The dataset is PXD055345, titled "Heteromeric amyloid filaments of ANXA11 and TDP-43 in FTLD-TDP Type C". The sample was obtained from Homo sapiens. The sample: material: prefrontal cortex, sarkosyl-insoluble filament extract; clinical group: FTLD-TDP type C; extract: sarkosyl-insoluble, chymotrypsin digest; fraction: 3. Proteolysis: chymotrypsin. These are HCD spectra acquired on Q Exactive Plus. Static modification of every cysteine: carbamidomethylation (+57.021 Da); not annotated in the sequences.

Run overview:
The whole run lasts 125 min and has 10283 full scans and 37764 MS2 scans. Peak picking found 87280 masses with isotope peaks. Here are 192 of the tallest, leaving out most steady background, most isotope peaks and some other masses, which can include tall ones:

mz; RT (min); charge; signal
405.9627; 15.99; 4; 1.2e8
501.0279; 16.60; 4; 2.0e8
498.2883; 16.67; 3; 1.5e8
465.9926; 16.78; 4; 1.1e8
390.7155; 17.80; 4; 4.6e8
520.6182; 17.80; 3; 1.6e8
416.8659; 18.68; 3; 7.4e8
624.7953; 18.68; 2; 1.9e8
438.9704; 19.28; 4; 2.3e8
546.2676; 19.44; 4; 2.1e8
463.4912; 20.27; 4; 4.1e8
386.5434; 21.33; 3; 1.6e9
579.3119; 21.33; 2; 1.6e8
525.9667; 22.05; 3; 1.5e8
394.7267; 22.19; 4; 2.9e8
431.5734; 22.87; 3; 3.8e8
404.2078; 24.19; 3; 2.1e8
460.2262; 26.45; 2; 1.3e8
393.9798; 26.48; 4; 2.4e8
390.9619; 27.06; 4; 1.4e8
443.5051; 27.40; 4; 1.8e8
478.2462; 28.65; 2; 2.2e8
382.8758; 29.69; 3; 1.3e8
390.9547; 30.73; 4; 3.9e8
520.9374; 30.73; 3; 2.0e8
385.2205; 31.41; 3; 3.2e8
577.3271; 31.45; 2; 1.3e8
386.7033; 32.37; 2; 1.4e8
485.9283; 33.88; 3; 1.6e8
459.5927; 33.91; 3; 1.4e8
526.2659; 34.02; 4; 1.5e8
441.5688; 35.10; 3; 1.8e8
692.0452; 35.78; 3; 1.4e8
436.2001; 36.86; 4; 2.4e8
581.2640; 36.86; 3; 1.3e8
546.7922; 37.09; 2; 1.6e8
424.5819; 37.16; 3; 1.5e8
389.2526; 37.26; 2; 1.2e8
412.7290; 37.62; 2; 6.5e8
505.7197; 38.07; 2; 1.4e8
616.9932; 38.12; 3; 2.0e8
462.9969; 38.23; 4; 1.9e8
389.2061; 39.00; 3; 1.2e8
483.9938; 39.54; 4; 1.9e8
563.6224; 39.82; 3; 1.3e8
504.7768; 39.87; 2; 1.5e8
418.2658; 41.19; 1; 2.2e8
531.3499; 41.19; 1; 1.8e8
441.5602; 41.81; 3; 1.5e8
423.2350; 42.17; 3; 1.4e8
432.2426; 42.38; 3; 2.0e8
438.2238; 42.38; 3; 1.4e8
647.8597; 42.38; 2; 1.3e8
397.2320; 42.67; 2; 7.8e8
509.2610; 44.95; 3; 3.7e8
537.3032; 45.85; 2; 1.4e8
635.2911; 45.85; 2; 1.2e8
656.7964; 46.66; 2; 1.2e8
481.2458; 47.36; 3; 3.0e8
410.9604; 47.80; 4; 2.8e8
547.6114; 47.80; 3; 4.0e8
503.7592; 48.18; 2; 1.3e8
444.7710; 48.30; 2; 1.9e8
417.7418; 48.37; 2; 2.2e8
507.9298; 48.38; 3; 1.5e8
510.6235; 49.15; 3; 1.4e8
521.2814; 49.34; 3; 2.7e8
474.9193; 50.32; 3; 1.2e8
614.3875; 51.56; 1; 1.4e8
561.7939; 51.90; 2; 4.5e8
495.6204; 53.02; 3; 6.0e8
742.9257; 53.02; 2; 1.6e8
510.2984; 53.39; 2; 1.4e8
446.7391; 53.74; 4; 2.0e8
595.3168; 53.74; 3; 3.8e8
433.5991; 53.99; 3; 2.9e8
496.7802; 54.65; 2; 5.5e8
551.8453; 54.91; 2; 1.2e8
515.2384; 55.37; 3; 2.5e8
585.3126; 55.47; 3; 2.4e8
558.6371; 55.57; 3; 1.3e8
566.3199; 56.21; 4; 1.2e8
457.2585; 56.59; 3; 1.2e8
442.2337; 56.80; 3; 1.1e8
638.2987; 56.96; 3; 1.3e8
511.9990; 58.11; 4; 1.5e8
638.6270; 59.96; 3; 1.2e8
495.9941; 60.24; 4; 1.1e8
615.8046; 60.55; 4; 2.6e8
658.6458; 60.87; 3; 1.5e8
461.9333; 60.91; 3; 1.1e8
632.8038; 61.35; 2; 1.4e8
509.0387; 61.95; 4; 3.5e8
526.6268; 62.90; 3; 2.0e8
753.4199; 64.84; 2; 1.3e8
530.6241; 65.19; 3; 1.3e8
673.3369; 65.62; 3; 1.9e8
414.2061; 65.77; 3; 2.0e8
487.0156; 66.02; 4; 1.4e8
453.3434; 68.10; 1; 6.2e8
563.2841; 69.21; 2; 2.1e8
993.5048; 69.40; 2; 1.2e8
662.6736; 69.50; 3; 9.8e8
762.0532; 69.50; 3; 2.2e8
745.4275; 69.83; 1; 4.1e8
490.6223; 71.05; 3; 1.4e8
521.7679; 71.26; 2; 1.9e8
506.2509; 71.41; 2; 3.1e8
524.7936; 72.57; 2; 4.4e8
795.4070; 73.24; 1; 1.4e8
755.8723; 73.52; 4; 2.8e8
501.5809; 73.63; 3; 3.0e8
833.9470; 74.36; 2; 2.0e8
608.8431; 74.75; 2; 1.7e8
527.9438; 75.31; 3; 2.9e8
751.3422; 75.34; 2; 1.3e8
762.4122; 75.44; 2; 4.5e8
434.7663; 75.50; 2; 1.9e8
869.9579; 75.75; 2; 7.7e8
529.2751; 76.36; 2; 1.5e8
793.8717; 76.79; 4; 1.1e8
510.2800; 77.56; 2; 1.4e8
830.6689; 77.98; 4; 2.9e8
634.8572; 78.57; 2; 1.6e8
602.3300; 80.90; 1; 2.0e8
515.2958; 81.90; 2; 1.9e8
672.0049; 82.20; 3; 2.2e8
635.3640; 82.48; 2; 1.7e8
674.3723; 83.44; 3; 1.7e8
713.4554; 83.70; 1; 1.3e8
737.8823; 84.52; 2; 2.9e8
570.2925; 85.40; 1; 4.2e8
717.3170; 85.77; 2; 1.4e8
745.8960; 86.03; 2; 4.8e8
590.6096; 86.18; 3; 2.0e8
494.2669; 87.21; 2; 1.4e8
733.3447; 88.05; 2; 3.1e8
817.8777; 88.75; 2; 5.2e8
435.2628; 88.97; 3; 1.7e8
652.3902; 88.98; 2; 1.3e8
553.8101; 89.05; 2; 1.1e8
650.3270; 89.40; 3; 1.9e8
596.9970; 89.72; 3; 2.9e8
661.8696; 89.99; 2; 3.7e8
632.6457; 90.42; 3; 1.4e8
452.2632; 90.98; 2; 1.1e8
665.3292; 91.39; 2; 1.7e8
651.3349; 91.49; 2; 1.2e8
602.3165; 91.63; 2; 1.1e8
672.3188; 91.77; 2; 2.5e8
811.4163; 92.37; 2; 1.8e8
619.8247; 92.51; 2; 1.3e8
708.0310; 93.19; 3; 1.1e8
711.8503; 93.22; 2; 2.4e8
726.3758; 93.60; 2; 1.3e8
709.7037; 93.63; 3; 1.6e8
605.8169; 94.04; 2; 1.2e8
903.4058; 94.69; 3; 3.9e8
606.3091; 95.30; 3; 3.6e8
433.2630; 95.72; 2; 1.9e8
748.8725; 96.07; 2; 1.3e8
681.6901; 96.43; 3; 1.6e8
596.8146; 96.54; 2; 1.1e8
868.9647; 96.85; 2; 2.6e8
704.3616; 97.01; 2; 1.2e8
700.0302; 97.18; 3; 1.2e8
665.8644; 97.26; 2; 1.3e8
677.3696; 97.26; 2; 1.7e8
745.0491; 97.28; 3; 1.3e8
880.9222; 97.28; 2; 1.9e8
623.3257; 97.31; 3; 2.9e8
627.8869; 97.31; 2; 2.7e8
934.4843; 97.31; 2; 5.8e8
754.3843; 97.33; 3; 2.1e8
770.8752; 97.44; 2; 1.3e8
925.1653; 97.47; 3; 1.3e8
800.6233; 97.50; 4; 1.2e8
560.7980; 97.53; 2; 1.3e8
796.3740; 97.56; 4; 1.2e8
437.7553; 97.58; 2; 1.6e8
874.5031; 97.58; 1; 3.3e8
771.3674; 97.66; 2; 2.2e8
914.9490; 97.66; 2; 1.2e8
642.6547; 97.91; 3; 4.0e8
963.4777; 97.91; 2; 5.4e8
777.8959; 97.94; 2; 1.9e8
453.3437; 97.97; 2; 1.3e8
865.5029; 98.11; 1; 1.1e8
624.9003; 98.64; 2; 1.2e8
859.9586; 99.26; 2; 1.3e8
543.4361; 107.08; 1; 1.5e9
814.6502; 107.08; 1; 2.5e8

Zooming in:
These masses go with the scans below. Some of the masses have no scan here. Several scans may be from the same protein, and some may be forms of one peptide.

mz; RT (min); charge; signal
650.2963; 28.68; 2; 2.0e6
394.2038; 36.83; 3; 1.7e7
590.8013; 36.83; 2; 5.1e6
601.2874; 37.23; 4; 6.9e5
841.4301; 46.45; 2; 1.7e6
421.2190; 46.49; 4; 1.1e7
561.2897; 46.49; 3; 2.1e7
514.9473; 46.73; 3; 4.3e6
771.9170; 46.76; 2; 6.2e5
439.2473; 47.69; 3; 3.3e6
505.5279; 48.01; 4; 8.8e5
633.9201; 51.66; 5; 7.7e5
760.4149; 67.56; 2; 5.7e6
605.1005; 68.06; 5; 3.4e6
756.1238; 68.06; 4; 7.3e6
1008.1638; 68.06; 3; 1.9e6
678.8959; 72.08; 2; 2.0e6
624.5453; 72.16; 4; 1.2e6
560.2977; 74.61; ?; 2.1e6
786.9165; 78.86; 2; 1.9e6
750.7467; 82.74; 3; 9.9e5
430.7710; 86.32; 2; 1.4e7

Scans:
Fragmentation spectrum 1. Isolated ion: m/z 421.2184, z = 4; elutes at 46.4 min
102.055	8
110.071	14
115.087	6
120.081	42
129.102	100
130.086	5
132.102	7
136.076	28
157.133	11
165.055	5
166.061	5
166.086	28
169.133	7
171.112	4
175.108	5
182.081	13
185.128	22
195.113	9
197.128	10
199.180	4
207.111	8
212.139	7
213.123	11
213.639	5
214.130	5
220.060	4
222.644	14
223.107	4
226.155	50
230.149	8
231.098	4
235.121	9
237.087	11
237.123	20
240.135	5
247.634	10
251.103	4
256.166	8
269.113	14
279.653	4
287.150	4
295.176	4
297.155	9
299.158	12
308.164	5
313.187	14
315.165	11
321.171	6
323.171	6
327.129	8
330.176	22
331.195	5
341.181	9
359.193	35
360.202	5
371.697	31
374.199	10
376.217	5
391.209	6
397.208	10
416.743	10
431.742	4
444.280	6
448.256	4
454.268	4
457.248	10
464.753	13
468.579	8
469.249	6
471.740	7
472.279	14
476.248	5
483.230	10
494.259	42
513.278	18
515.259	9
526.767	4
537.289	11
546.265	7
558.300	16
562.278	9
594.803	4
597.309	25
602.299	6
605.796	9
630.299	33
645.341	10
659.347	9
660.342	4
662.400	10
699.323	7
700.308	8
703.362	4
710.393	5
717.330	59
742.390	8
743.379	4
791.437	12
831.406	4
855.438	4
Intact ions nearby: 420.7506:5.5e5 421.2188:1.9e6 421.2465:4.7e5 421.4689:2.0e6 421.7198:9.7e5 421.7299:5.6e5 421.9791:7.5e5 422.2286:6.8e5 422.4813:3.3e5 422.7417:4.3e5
Fragment annotation:
102.055	immonium E
120.081	immonium F
136.076	immonium Y
182.081	y1
212.139	b2-18
213.123	b2-17
230.149	b2
247.634	y4^2
251.103	y2-18
269.113	y2
295.176	int PKS-18
313.187	int PKS
327.129	int PND
331.195	a3
341.181	b3-18
359.193	b3
391.209	int SFR
397.208	y3
431.742	b7^2
444.280	a4
454.268	b4-18
472.279	b4
476.248	y4-18
483.230	int RPND
494.259	y4
537.289	b9^2
562.278	y9^2
594.803	b10^2
605.796	y10^2
Candidate sequences: {"KTEISFRPNDPKSY": "secure"}
From: Sodium/potassium-transporting ATPase subunit beta-1 (ATP1B1, P05026)

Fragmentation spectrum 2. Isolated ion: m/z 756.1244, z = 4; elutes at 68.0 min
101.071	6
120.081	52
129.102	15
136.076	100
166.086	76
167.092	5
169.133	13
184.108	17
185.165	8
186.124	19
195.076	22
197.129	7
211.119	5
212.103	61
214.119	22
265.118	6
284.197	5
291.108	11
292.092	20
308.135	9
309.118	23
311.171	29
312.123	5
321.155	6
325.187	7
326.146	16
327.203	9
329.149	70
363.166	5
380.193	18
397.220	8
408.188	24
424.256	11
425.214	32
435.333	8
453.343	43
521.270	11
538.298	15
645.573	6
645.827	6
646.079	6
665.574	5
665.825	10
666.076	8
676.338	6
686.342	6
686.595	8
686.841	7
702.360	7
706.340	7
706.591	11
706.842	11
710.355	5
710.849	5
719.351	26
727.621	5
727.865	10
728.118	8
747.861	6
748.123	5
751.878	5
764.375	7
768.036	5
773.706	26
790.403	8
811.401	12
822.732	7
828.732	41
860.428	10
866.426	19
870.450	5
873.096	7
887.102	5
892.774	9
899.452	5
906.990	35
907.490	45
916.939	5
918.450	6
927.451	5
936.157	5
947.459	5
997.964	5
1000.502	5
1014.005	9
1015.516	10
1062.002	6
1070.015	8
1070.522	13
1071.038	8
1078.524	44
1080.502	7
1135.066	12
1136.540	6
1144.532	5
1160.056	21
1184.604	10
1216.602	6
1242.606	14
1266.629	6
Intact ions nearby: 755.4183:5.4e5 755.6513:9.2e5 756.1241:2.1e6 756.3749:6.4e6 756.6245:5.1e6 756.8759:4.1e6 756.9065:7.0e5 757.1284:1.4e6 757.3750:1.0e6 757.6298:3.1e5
Fragment annotation:
101.071	immonium Q
120.081	immonium F
136.076	immonium Y
166.086	y1
167.092	y1 M+1
169.133	int PV-28
184.108	a2
186.124	int GK
195.076	b2-17
197.129	int PV
212.103	b2
214.119	int NV
308.135	b3-18
309.118	b3-17
311.171	int PNV
325.187	int PVQ
326.146	b3
327.203	int NVL
329.149	y2
397.220	a4
408.188	b4-17
424.256	int PNVL
425.214	b4
521.270	b5-17
538.298	b5
790.403	b14^2
828.732	y21^3
866.426	y22^3
899.452	y23^3
1070.522	y9
1080.502	y18^2
1144.532	y19^2
Candidate sequences: {"NPNVLPVQCTGKRDEDKDKVGNVEYF": "probable"}
From: Sodium/potassium-transporting ATPase subunit beta-1 (ATP1B1, P05026)

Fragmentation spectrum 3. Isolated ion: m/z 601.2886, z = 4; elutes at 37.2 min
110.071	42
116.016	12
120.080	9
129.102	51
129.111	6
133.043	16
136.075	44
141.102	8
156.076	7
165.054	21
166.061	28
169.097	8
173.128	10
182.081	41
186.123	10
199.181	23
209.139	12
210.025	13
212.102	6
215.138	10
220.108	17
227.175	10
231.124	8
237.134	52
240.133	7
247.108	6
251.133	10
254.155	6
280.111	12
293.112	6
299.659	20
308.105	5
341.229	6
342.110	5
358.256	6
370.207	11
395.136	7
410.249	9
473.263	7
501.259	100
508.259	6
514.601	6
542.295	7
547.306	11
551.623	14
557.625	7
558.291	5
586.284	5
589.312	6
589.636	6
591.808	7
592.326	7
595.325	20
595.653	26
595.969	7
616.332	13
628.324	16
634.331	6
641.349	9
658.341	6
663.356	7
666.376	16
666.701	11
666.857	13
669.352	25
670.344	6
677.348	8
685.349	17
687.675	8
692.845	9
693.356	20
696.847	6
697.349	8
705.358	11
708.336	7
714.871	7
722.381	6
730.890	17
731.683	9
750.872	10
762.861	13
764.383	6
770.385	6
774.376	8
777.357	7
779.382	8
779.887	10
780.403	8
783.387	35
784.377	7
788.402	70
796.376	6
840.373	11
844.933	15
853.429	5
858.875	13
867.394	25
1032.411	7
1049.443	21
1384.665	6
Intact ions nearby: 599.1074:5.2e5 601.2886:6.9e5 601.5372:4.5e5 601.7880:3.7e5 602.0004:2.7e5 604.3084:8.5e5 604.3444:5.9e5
Fragment annotation:
129.111	a1
133.043	immonium C(cam)
136.075	immonium Y
182.081	y1
251.133	b4^2
299.659	b5^2
341.229	b3
342.110	y2
370.207	int PSGK
473.263	a4
501.259	b4
586.284	int PSGKSE
641.349	a6
669.352	b6
677.348	b13^2
687.675	b19^3
708.336	int PERPNN
853.429	b8
858.875	y15-17^2
867.394	y15^2
1032.411	y8-17
1049.443	y8
Candidate sequences: {"RLACPAPSGKSEVPERPNNCY": "probable"}
From: Proline-rich transmembrane protein 3 (PRRT3, Q5FWE3)

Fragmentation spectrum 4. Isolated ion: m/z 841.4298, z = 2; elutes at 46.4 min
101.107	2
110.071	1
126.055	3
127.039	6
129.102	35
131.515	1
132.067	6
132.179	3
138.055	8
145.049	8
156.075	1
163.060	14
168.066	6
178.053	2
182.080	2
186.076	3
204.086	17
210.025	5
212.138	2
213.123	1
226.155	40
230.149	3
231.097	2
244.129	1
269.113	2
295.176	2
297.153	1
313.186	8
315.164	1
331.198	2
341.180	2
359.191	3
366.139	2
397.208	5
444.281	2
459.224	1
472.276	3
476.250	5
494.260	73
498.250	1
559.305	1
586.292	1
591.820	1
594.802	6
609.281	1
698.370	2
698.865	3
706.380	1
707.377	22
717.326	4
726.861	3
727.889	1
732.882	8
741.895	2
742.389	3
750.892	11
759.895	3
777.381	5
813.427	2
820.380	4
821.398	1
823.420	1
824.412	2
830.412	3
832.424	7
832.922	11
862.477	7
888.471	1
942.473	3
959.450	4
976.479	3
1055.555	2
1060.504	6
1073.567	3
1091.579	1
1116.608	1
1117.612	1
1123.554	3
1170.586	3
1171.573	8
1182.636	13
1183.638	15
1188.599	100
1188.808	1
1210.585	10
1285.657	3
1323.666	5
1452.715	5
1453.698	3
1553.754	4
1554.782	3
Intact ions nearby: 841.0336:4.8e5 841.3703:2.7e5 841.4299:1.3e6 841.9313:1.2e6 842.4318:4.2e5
The same neutral mass as scan 1, in a different charge state and at about the same time. Shared peaks include scan 1's b2, b3, b4, b10^2, y1, y2, y3 and y4.
Fragment annotation:
101.107	a1
182.080	y1
212.138	b2-18
213.123	b2-17
226.155	int PK
230.149	b2
231.097	int TE
269.113	y2
295.176	int PKS-18
313.186	int PKS
331.198	a3
341.180	b3-18
359.191	b3
397.208	y3
444.281	a4
472.276	b4
476.250	y4-18
494.260	y4
559.305	b5
586.292	b10-17^2
594.802	b10^2
609.281	y5
698.370	b12-18^2
698.865	b12-17^2
706.380	b6
707.377	b12^2
726.861	y12^2
741.895	b13-18^2
750.892	b13^2
777.381	y13^2
820.380	y7
832.424	prec-18^2
832.922	prec-17^2
862.477	b7
959.450	y8-17
976.479	y8
1055.555	b9-18
1073.567	b9
1123.554	y9
1170.586	b10-18
1171.573	b10-17
1188.599	b10
1210.585	y10
1285.657	b11
1323.666	y11
1452.715	y12
1553.754	y13
Candidate sequences: {"KTEISFRPNDPKSY": "secure"}
From: Sodium/potassium-transporting ATPase subunit beta-1 (ATP1B1, P05026)

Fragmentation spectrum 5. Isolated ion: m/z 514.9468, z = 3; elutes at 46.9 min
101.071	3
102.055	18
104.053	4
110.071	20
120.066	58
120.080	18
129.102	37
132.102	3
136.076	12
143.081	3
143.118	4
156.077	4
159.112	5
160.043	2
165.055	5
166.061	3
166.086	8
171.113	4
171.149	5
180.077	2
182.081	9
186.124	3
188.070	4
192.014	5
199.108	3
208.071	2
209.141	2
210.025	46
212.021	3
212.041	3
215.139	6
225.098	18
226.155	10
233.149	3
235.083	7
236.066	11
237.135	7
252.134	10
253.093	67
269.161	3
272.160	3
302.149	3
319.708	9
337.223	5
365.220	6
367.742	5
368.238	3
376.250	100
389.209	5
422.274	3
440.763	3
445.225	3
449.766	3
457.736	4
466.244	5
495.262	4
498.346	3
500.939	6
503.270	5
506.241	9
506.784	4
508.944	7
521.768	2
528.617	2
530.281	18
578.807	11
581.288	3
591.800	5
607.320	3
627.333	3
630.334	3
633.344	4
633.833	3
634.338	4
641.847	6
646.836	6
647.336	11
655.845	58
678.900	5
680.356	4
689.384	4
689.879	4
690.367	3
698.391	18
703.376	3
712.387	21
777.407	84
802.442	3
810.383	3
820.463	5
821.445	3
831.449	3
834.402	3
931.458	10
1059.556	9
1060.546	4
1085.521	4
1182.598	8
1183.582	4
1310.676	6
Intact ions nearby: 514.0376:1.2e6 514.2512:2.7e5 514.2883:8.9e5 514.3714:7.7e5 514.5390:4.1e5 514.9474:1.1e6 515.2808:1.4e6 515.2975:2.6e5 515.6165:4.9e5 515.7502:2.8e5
Fragment annotation:
101.071	immonium Q
102.055	y1-18
120.066	y1
136.076	immonium Y
215.139	y2-18
226.155	b2
233.149	y2
252.134	int PPG
272.160	y3-18
365.220	int VAPP
445.225	b7^2
508.944	prec-18^3
521.768	b9-17^2
530.281	b9^2
578.807	b10^2
627.333	b11^2
646.836	b12-18^2
647.336	b12-17^2
655.845	b12^2
703.376	b13-18^2
712.387	b13^2
1059.556	b9
1310.676	b12
Candidate sequences: {"KPTYQDRVAPPGLT": "secure"}
From: Sodium/potassium-transporting ATPase subunit beta-1 (ATP1B1, P05026)

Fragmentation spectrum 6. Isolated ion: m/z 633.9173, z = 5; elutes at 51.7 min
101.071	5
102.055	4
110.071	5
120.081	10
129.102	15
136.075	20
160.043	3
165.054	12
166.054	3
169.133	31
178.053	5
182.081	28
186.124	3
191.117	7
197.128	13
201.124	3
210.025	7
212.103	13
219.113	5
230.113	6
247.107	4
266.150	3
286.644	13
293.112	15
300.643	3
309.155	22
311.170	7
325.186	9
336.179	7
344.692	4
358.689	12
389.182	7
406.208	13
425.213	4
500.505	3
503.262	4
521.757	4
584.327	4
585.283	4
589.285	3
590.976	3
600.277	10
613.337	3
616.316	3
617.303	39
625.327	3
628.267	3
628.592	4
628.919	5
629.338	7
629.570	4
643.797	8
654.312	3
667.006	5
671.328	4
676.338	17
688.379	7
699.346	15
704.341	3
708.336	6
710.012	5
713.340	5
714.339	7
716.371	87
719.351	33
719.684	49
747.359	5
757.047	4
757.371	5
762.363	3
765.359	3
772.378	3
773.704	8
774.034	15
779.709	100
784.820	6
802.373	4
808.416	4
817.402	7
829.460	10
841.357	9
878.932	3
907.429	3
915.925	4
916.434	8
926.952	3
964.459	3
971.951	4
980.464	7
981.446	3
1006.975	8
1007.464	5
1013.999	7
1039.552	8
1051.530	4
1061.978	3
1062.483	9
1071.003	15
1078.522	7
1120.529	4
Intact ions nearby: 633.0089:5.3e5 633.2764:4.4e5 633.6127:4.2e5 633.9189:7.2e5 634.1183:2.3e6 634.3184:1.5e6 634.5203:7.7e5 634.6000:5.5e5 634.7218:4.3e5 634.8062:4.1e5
Fragment annotation:
101.071	immonium Q
102.055	immonium E
136.075	immonium Y
169.133	int PV-28
182.081	y1
186.124	int GK
197.128	int PV
212.103	int NP
293.112	y2-18
300.643	b5-17^2
309.155	b5^2
311.170	int PNV
325.186	int PVQ
358.689	b6^2
389.182	b3-17
406.208	b3
425.213	int NPNV
503.262	b4
600.277	b5-17
617.303	b5
688.379	a6
699.346	b6-17
714.339	y18^3
716.371	b6
747.359	y19^3
779.709	y20^3
808.416	y7
817.402	y21^3
829.460	b7
926.952	y16^2
1006.975	y17^2
1051.530	y9
1061.978	y18-18^2
1062.483	y18-17^2
1071.003	y18^2
1120.529	y19^2
Candidate sequences: {"KYNPNVLPVQCTGKRDEDKDKVGNVEY": "probable"}
From: Sodium/potassium-transporting ATPase subunit beta-1 (ATP1B1, P05026)

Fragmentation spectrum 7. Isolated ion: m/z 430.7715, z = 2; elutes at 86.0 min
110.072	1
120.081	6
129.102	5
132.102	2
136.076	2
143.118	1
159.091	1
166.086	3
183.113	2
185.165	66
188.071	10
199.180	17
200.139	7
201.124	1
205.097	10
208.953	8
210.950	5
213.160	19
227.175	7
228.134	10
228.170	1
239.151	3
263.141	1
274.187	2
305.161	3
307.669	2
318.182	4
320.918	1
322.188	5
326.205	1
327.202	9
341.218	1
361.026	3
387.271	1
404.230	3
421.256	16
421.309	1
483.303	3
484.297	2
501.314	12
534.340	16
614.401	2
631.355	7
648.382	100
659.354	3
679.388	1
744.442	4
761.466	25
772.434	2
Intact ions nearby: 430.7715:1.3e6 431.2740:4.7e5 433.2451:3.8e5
Fragment annotation:
120.081	immonium F
166.086	y1
185.165	a2
200.139	int LN-28
213.160	b2
228.134	int LN
305.161	y2-17
322.188	y2
327.202	b3
341.218	int LNI
404.230	y3-17
421.256	y3
483.303	int NIVR
534.340	y4
631.355	y5-17
648.382	y5
744.442	y6-17
761.466	y6
Candidate sequences: {"VLNIVRF": "secure"}
From: Sodium/potassium-transporting ATPase subunit beta-1 (ATP1B1, P05026) (or a close relative)

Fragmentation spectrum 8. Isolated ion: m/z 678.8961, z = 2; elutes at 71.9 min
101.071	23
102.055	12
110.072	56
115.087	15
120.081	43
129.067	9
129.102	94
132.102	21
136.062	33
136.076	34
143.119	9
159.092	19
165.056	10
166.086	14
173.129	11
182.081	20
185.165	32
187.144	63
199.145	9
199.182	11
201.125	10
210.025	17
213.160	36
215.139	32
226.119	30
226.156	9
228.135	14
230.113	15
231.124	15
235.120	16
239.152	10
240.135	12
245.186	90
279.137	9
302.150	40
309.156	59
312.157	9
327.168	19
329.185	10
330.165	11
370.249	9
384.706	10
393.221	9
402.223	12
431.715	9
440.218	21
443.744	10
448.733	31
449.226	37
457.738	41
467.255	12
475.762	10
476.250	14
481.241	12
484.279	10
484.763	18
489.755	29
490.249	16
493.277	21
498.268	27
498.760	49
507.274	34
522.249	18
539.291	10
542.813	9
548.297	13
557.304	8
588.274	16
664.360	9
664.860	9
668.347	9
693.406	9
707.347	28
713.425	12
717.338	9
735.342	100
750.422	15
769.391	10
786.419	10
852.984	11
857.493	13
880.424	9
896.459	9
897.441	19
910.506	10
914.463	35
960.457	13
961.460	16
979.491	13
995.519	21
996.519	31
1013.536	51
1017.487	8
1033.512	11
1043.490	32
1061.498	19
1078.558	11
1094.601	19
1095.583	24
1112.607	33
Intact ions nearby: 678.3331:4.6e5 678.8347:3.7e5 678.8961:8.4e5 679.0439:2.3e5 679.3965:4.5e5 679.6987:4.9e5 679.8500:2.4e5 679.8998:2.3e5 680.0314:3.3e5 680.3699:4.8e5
Fragment annotation:
101.071	a1
132.102	y1
239.152	b2-18
240.135	b2-17
245.186	y2
329.185	int TQV
370.249	b3
384.706	b7-18^2
448.733	b8-18^2
449.226	b8-17^2
457.738	b8^2
467.255	b4-17
498.268	b9-18^2
498.760	b9-17^2
507.274	b9^2
548.297	b10-17^2
668.347	b6-17
769.391	b7-17
786.419	b7
896.459	b8-18
897.441	b8-17
914.463	b8
995.519	b9-18
996.519	b9-17
1013.536	b9
1094.601	b10-18
1095.583	b10-17
1112.607	b10
Candidate sequences: {"QKLNSNTQVVLL": "secure"}
From: Eukaryotic initiation factor 4A-I (EIF4A1, P60842)

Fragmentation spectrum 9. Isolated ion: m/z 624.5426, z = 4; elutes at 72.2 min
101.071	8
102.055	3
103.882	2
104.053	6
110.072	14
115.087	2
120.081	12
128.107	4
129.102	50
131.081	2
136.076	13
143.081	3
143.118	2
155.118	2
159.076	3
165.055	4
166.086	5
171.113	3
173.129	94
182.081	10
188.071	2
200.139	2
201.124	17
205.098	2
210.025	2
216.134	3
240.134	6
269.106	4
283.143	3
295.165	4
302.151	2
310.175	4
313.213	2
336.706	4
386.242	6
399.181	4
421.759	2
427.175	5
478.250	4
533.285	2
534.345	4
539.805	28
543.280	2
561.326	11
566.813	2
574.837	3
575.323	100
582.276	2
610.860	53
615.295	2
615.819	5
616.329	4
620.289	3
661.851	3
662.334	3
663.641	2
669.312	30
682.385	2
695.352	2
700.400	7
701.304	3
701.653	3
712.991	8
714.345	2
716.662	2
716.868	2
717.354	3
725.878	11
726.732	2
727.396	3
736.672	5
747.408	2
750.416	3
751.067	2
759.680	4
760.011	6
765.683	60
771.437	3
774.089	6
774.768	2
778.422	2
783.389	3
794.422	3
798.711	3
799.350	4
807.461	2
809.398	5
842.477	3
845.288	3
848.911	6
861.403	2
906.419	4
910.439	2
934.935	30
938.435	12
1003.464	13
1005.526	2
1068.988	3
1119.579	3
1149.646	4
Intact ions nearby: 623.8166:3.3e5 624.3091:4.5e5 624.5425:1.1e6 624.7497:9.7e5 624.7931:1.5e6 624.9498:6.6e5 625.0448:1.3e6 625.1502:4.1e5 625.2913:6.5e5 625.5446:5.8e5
Fragment annotation:
101.071	immonium Q
102.055	immonium E
104.053	immonium M
110.072	immonium H
120.081	immonium F
131.081	int SA-28
159.076	int SA
166.086	y1
173.129	a2
201.124	b2
269.106	int MH
427.175	int SAMH
533.285	y8^2
582.276	y4
620.289	prec-17^4
661.851	y10^2
669.312	y16^3
695.352	y5
712.991	y17^3
716.868	y11-18^2
725.878	y11^2
736.672	y18^3
765.683	y19^3
783.389	y12^2
794.422	y6
798.711	y20^3
799.350	b8
848.911	y13^2
906.419	y14^2
934.935	y15^2
1003.464	y16^2
1068.988	y17^2
Candidate sequences: {"TVSAMHGDMDQKERDVIMREF": "secure"}
From: Eukaryotic initiation factor 4A-I (EIF4A1, P60842)

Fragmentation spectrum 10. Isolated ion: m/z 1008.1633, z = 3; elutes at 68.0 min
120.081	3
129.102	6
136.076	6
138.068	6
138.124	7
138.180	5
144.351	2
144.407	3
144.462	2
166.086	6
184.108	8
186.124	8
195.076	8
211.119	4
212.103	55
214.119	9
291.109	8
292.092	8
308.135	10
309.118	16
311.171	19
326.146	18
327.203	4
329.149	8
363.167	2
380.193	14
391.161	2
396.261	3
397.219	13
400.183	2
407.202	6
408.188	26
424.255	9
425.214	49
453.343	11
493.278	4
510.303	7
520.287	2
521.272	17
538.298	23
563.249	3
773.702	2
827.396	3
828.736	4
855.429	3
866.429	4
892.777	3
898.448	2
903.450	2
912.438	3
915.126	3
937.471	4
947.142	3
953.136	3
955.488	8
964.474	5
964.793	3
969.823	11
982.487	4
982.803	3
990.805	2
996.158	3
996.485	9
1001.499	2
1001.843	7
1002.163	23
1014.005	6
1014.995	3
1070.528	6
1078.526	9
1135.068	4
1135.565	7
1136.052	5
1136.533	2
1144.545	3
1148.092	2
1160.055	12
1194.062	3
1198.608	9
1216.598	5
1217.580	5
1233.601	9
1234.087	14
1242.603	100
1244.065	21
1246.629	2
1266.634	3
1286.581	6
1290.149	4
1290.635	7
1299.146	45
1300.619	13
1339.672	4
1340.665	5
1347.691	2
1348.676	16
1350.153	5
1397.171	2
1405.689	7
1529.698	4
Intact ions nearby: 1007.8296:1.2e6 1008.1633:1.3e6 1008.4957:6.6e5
Fragment annotation:
120.081	immonium F
136.076	immonium Y
166.086	y1
184.108	a2
186.124	int GK
195.076	b2-17
212.103	b2
214.119	int NV
308.135	b3-18
309.118	b3-17
311.171	int PNV
326.146	b3
327.203	int NVL
329.149	y2
397.219	a4
400.183	int GNVE
407.202	b4-18
408.188	b4-17
424.255	int PNVL
425.214	b4
510.303	a5
520.287	b5-18
521.272	b5-17
538.298	b5
827.396	y7
912.438	b16^2
937.471	y8-18
955.488	y8
1002.163	prec-17^3
1144.545	y19^2
1194.062	y20^2
1198.608	y10
1233.601	y21-18^2
1234.087	y21-17^2
1242.603	y21^2
1290.635	y22-17^2
1299.146	y22^2
1339.672	y23-18^2
1348.676	y23^2
1397.171	y24-17^2
1405.689	y24^2
Candidate sequences: {"NPNVLPVQCTGKRDEDKDKVGNVEYF as its M+1 isotope": "probable"}
From: Sodium/potassium-transporting ATPase subunit beta-1 (ATP1B1, P05026)

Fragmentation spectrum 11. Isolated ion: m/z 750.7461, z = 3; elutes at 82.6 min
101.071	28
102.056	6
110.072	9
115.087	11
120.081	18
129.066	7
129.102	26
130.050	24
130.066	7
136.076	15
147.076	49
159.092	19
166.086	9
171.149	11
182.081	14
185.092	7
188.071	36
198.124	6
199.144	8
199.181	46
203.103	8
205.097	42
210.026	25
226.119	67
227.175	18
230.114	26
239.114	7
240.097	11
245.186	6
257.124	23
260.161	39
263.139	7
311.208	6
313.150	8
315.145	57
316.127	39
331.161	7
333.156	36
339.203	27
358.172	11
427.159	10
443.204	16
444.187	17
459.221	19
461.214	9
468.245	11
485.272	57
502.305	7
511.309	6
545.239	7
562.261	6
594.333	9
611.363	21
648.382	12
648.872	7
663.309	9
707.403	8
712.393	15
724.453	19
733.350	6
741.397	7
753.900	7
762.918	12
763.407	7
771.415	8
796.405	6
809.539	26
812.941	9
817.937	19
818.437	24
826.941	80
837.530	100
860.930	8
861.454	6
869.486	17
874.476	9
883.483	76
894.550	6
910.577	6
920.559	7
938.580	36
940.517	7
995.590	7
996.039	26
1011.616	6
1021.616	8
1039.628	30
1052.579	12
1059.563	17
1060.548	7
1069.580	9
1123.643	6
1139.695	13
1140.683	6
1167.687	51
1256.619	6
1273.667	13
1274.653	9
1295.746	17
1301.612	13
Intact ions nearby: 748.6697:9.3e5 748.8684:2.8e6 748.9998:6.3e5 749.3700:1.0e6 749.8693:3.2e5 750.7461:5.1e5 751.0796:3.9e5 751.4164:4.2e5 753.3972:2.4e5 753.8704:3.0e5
Fragment annotation:
101.071	immonium Q
129.066	y1-18
130.050	y1-17
136.076	immonium Y
147.076	y1
260.161	y2
339.203	int QIP
358.172	b6-18^2
468.245	y4-17
485.272	y4
712.393	b13^2
733.350	b6
753.900	b14-18^2
762.918	b14^2
817.937	b15-18^2
818.437	b15-18^2 M+1
826.941	b15^2
874.476	b16-18^2
883.483	b16^2
996.039	b18^2
1052.579	b19^2
1059.563	b9
Candidate sequences: {"KPTYQDRVAPPGLTQIPQIQ": "probable"}
From: Sodium/potassium-transporting ATPase subunit beta-1 (ATP1B1, P05026)

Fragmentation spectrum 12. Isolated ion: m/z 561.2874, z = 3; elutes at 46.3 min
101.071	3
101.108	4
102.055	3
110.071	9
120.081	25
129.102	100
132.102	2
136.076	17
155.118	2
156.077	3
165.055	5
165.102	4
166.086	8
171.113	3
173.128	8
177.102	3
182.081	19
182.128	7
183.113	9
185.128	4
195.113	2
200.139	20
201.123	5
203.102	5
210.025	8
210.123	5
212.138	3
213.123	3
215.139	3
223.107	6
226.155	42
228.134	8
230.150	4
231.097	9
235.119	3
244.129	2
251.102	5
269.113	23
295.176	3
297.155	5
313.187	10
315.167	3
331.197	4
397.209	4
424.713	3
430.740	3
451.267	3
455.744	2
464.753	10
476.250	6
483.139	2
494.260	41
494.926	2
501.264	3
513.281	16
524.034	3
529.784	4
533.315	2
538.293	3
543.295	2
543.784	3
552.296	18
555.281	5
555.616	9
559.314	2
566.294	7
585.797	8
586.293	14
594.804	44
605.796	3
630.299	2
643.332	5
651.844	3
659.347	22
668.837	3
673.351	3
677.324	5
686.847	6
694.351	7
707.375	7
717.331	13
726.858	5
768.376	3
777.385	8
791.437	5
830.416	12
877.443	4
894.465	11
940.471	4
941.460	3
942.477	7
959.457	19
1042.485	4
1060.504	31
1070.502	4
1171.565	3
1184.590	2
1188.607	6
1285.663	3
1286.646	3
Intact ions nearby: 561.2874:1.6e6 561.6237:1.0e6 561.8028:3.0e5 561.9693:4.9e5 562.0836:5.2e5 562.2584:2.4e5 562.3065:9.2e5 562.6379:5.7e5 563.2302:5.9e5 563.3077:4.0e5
The same neutral mass as scan 1, at another charge and at about the same time. Recurring here: that scan's b2, b10^2, y1, y2, y3, y4 and y10^2.
Fragment annotation:
101.108	a1
102.055	immonium E
120.081	immonium F
136.076	immonium Y
182.081	y1
212.138	b2-18
213.123	b2-17
230.150	b2
251.102	y2-18
269.113	y2
295.176	int PKS-18
313.187	int PKS
331.197	a3
397.209	y3
476.250	y4-18
494.260	y4
555.281	prec-18^3
555.616	prec-17^3
559.314	b5
585.797	b10-18^2
586.293	b10-17^2
594.804	b10^2
605.796	y10^2
643.332	b11^2
707.375	b12^2
726.858	y12^2
768.376	y13-18^2
777.385	y13^2
959.457	y8-17
1171.565	b10-17
1188.607	b10
1285.663	b11
Candidate sequences: {"KTEISFRPNDPKSY": "secure"}
From: Sodium/potassium-transporting ATPase subunit beta-1 (ATP1B1, P05026)

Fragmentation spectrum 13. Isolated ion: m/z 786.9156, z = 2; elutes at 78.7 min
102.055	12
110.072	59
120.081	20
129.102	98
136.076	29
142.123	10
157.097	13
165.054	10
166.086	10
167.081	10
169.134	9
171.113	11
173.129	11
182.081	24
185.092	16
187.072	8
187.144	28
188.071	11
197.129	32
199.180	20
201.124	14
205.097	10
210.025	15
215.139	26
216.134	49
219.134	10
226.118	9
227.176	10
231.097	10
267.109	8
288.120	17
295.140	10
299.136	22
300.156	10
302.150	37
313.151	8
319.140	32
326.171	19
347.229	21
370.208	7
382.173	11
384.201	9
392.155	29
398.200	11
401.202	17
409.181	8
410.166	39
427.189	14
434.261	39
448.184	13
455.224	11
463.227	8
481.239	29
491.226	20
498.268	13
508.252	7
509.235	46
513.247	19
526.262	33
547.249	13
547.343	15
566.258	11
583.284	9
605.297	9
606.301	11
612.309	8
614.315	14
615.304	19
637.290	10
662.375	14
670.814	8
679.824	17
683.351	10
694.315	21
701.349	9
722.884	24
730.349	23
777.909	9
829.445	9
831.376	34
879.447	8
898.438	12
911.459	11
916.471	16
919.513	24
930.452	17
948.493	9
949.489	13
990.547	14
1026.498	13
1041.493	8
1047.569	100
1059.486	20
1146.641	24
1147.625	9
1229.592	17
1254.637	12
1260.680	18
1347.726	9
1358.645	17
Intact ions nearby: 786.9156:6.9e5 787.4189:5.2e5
Fragment annotation:
201.124	y2-18
219.134	y2
226.118	b3
295.140	b4-18
299.136	int PSN
313.151	b4
347.229	y3
398.200	int PSNV
409.181	b5-18
410.166	b5-17
427.189	b5
434.261	y4
455.224	int PSNVG
498.268	a6
508.252	b6-18
509.235	b6-17
526.262	b6
547.343	y5
566.258	b7-17
583.284	b7
637.290	b8-17
662.375	y6
694.315	b9-17
722.884	y15^2
777.909	prec-18^2
911.459	b11
919.513	y9
990.547	y10
1026.498	b12
1047.569	y11
1146.641	y12
1260.680	y13
1347.726	y14
Candidate sequences: {"AGPSNVGAGSLDISKSL": "secure"}
From: Proline-rich transmembrane protein 3 (PRRT3, Q5FWE3)

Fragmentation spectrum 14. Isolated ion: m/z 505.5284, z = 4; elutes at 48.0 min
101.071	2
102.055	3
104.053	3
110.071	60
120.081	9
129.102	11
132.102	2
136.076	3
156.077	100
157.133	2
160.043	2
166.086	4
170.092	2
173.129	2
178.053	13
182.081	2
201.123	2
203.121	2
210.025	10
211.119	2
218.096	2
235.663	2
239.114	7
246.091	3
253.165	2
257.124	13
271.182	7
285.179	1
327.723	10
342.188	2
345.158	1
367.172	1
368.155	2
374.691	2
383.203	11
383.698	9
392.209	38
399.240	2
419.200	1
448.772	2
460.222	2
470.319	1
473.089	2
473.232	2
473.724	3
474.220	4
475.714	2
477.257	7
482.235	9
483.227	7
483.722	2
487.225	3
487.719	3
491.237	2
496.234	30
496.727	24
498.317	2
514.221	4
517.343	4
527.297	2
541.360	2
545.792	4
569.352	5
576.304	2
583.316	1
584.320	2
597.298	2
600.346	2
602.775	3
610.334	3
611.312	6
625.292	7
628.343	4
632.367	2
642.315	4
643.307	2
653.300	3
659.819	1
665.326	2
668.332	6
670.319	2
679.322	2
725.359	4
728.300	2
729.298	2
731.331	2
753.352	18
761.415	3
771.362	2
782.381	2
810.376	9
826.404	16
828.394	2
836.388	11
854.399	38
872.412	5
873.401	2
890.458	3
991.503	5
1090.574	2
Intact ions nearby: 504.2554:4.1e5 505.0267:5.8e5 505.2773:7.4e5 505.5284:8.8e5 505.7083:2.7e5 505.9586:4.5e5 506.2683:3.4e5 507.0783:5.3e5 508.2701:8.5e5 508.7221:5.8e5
Fragment annotation:
102.055	immonium E
104.053	immonium M
132.102	y1
285.179	b6^2
399.240	b4
470.319	a5
498.317	b5
517.343	y4
541.360	a6
545.792	y9^2
569.352	b6
611.312	y10^2
632.367	y5
659.819	y11-17^2
668.332	y11^2
761.415	y6
890.458	y7
991.503	y8
1090.574	y9
Candidate sequences: {"GRKGVAINMVTEEDKRTL as its M+2 isotope": "probable"}
From: Eukaryotic initiation factor 4A-I (EIF4A1, P60842)

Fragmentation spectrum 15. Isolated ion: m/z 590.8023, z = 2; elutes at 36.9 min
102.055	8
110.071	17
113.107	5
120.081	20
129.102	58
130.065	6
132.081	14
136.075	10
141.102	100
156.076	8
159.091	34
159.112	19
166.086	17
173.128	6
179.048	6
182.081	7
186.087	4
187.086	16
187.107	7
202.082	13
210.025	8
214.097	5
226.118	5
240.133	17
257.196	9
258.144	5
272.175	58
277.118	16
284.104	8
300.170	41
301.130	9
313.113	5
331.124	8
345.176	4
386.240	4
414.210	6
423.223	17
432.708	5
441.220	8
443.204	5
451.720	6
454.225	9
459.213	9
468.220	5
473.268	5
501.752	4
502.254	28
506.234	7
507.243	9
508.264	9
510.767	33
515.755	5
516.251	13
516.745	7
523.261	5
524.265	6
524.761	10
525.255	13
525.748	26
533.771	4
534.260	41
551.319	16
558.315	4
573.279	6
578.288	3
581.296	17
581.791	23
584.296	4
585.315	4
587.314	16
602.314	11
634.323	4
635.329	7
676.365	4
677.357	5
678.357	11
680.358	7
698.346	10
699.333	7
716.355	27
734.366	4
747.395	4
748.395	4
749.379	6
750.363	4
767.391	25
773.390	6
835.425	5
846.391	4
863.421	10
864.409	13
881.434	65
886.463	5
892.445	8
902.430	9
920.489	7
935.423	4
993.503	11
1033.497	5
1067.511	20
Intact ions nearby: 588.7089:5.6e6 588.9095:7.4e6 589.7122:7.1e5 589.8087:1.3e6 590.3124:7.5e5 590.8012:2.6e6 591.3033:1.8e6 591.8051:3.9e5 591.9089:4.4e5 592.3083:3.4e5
Fragment annotation:
102.055	immonium E
120.081	immonium F
159.091	immonium W
166.086	y1
272.175	a2
277.118	y2-18
300.170	b2
313.113	int NSE-18
331.124	int NSE
345.176	int SEK
386.240	int EKK
414.210	b3
423.223	y3
432.708	y7-17^2
441.220	y7^2
473.268	int SEKK
508.264	b8^2
525.255	y8-18^2
525.748	y8-17^2
534.260	y8^2
551.319	y4
581.791	prec-18^2
680.358	y5
749.379	y6-18
750.363	y6-17
767.391	y6
863.421	y7-18
864.409	y7-17
881.434	y7
1067.511	y8
Candidate sequences: {"IWNSEKKEF": "secure"}
From: Sodium/potassium-transporting ATPase subunit beta-1 (ATP1B1, P05026)

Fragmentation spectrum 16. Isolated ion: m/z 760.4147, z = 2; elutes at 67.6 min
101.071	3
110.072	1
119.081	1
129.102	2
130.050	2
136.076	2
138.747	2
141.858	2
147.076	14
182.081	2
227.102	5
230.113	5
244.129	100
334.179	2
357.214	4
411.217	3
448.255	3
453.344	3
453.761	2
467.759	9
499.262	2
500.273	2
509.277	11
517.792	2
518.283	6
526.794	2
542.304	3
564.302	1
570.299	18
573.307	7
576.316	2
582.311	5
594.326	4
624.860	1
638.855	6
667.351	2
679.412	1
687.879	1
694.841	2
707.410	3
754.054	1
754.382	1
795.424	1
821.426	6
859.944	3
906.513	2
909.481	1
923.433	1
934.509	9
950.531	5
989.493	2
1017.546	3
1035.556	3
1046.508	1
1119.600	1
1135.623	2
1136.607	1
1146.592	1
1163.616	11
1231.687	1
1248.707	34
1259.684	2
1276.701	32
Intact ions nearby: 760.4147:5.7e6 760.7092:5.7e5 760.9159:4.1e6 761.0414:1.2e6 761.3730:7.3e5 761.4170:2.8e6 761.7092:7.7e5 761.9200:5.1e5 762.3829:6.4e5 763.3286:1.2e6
Fragment annotation:
101.071	a1
130.050	y1-17
147.076	y1
227.102	y2-17
230.113	int TQ
244.129	y2
357.214	y3
411.217	b8^2
467.759	b9^2
499.262	b4
509.277	b10-18^2
518.283	b10^2
542.304	a5
570.299	b5
573.307	b11-18^2
582.311	b11^2
594.326	int PPGLTQ
638.855	b12^2
667.351	b6
687.879	y13-17^2
821.426	b8
906.513	a9
934.509	b9
950.531	y9
1017.546	b10-18
1035.556	b10
1135.623	a11
1146.592	b11-17
1163.616	b11
1248.707	a12
1259.684	b12-17
1276.701	b12
Candidate sequences: {"QDRVAPPGLTQIPQ": "secure"}
From: Sodium/potassium-transporting ATPase subunit beta-1 (ATP1B1, P05026)

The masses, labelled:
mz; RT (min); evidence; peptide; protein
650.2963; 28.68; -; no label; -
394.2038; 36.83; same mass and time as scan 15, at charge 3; IWNSEKKEF; ATP1B1
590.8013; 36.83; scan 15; IWNSEKKEF; ATP1B1
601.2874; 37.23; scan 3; RLACPAPSGKSEVPERPNNCY; PRRT3
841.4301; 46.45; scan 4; KTEISFRPNDPKSY; ATP1B1
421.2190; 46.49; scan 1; KTEISFRPNDPKSY; ATP1B1
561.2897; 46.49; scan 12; KTEISFRPNDPKSY; ATP1B1
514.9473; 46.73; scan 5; KPTYQDRVAPPGLT; ATP1B1
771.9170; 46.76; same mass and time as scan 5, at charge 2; KPTYQDRVAPPGLT; ATP1B1
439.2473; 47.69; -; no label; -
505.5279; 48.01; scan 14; GRKGVAINMVTEEDKRTL as its M+2 isotope; EIF4A1
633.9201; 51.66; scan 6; KYNPNVLPVQCTGKRDEDKDKVGNVEY; ATP1B1
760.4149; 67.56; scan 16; QDRVAPPGLTQIPQ; ATP1B1
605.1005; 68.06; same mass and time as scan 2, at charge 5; NPNVLPVQCTGKRDEDKDKVGNVEYF; ATP1B1
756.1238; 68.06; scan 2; NPNVLPVQCTGKRDEDKDKVGNVEYF; ATP1B1
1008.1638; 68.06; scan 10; NPNVLPVQCTGKRDEDKDKVGNVEYF as its M+1 isotope; ATP1B1
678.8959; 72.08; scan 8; QKLNSNTQVVLL; EIF4A1
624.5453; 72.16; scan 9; TVSAMHGDMDQKERDVIMREF; EIF4A1
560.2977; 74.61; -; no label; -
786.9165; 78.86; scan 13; AGPSNVGAGSLDISKSL; PRRT3
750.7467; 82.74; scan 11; KPTYQDRVAPPGLTQIPQIQ; ATP1B1
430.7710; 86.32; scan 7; VLNIVRF; ATP1B1 (or a close relative)

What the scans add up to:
- Scans 1, 2, 4, 5, 6, 7, 10, 11, 12, 15 and 16: 8 peptides of Sodium/potassium-transporting ATPase subunit beta-1 (ATP1B1, P05026). These scans cover residues 16-24, 65-98, 102-108 and 203-230 of its 303 residues. 1 of the peptides could also come from a close relative.
- Scans 3 and 13: 2 peptides of Proline-rich transmembrane protein 3 (PRRT3, Q5FWE3). These scans cover residues 717-754 of its 981 residues.
- Scans 8, 9 and 14: 3 peptides of Eukaryotic initiation factor 4A-I (EIF4A1, P60842). These scans cover residues 201-212, 298-318 and 367-384 of its 406 residues.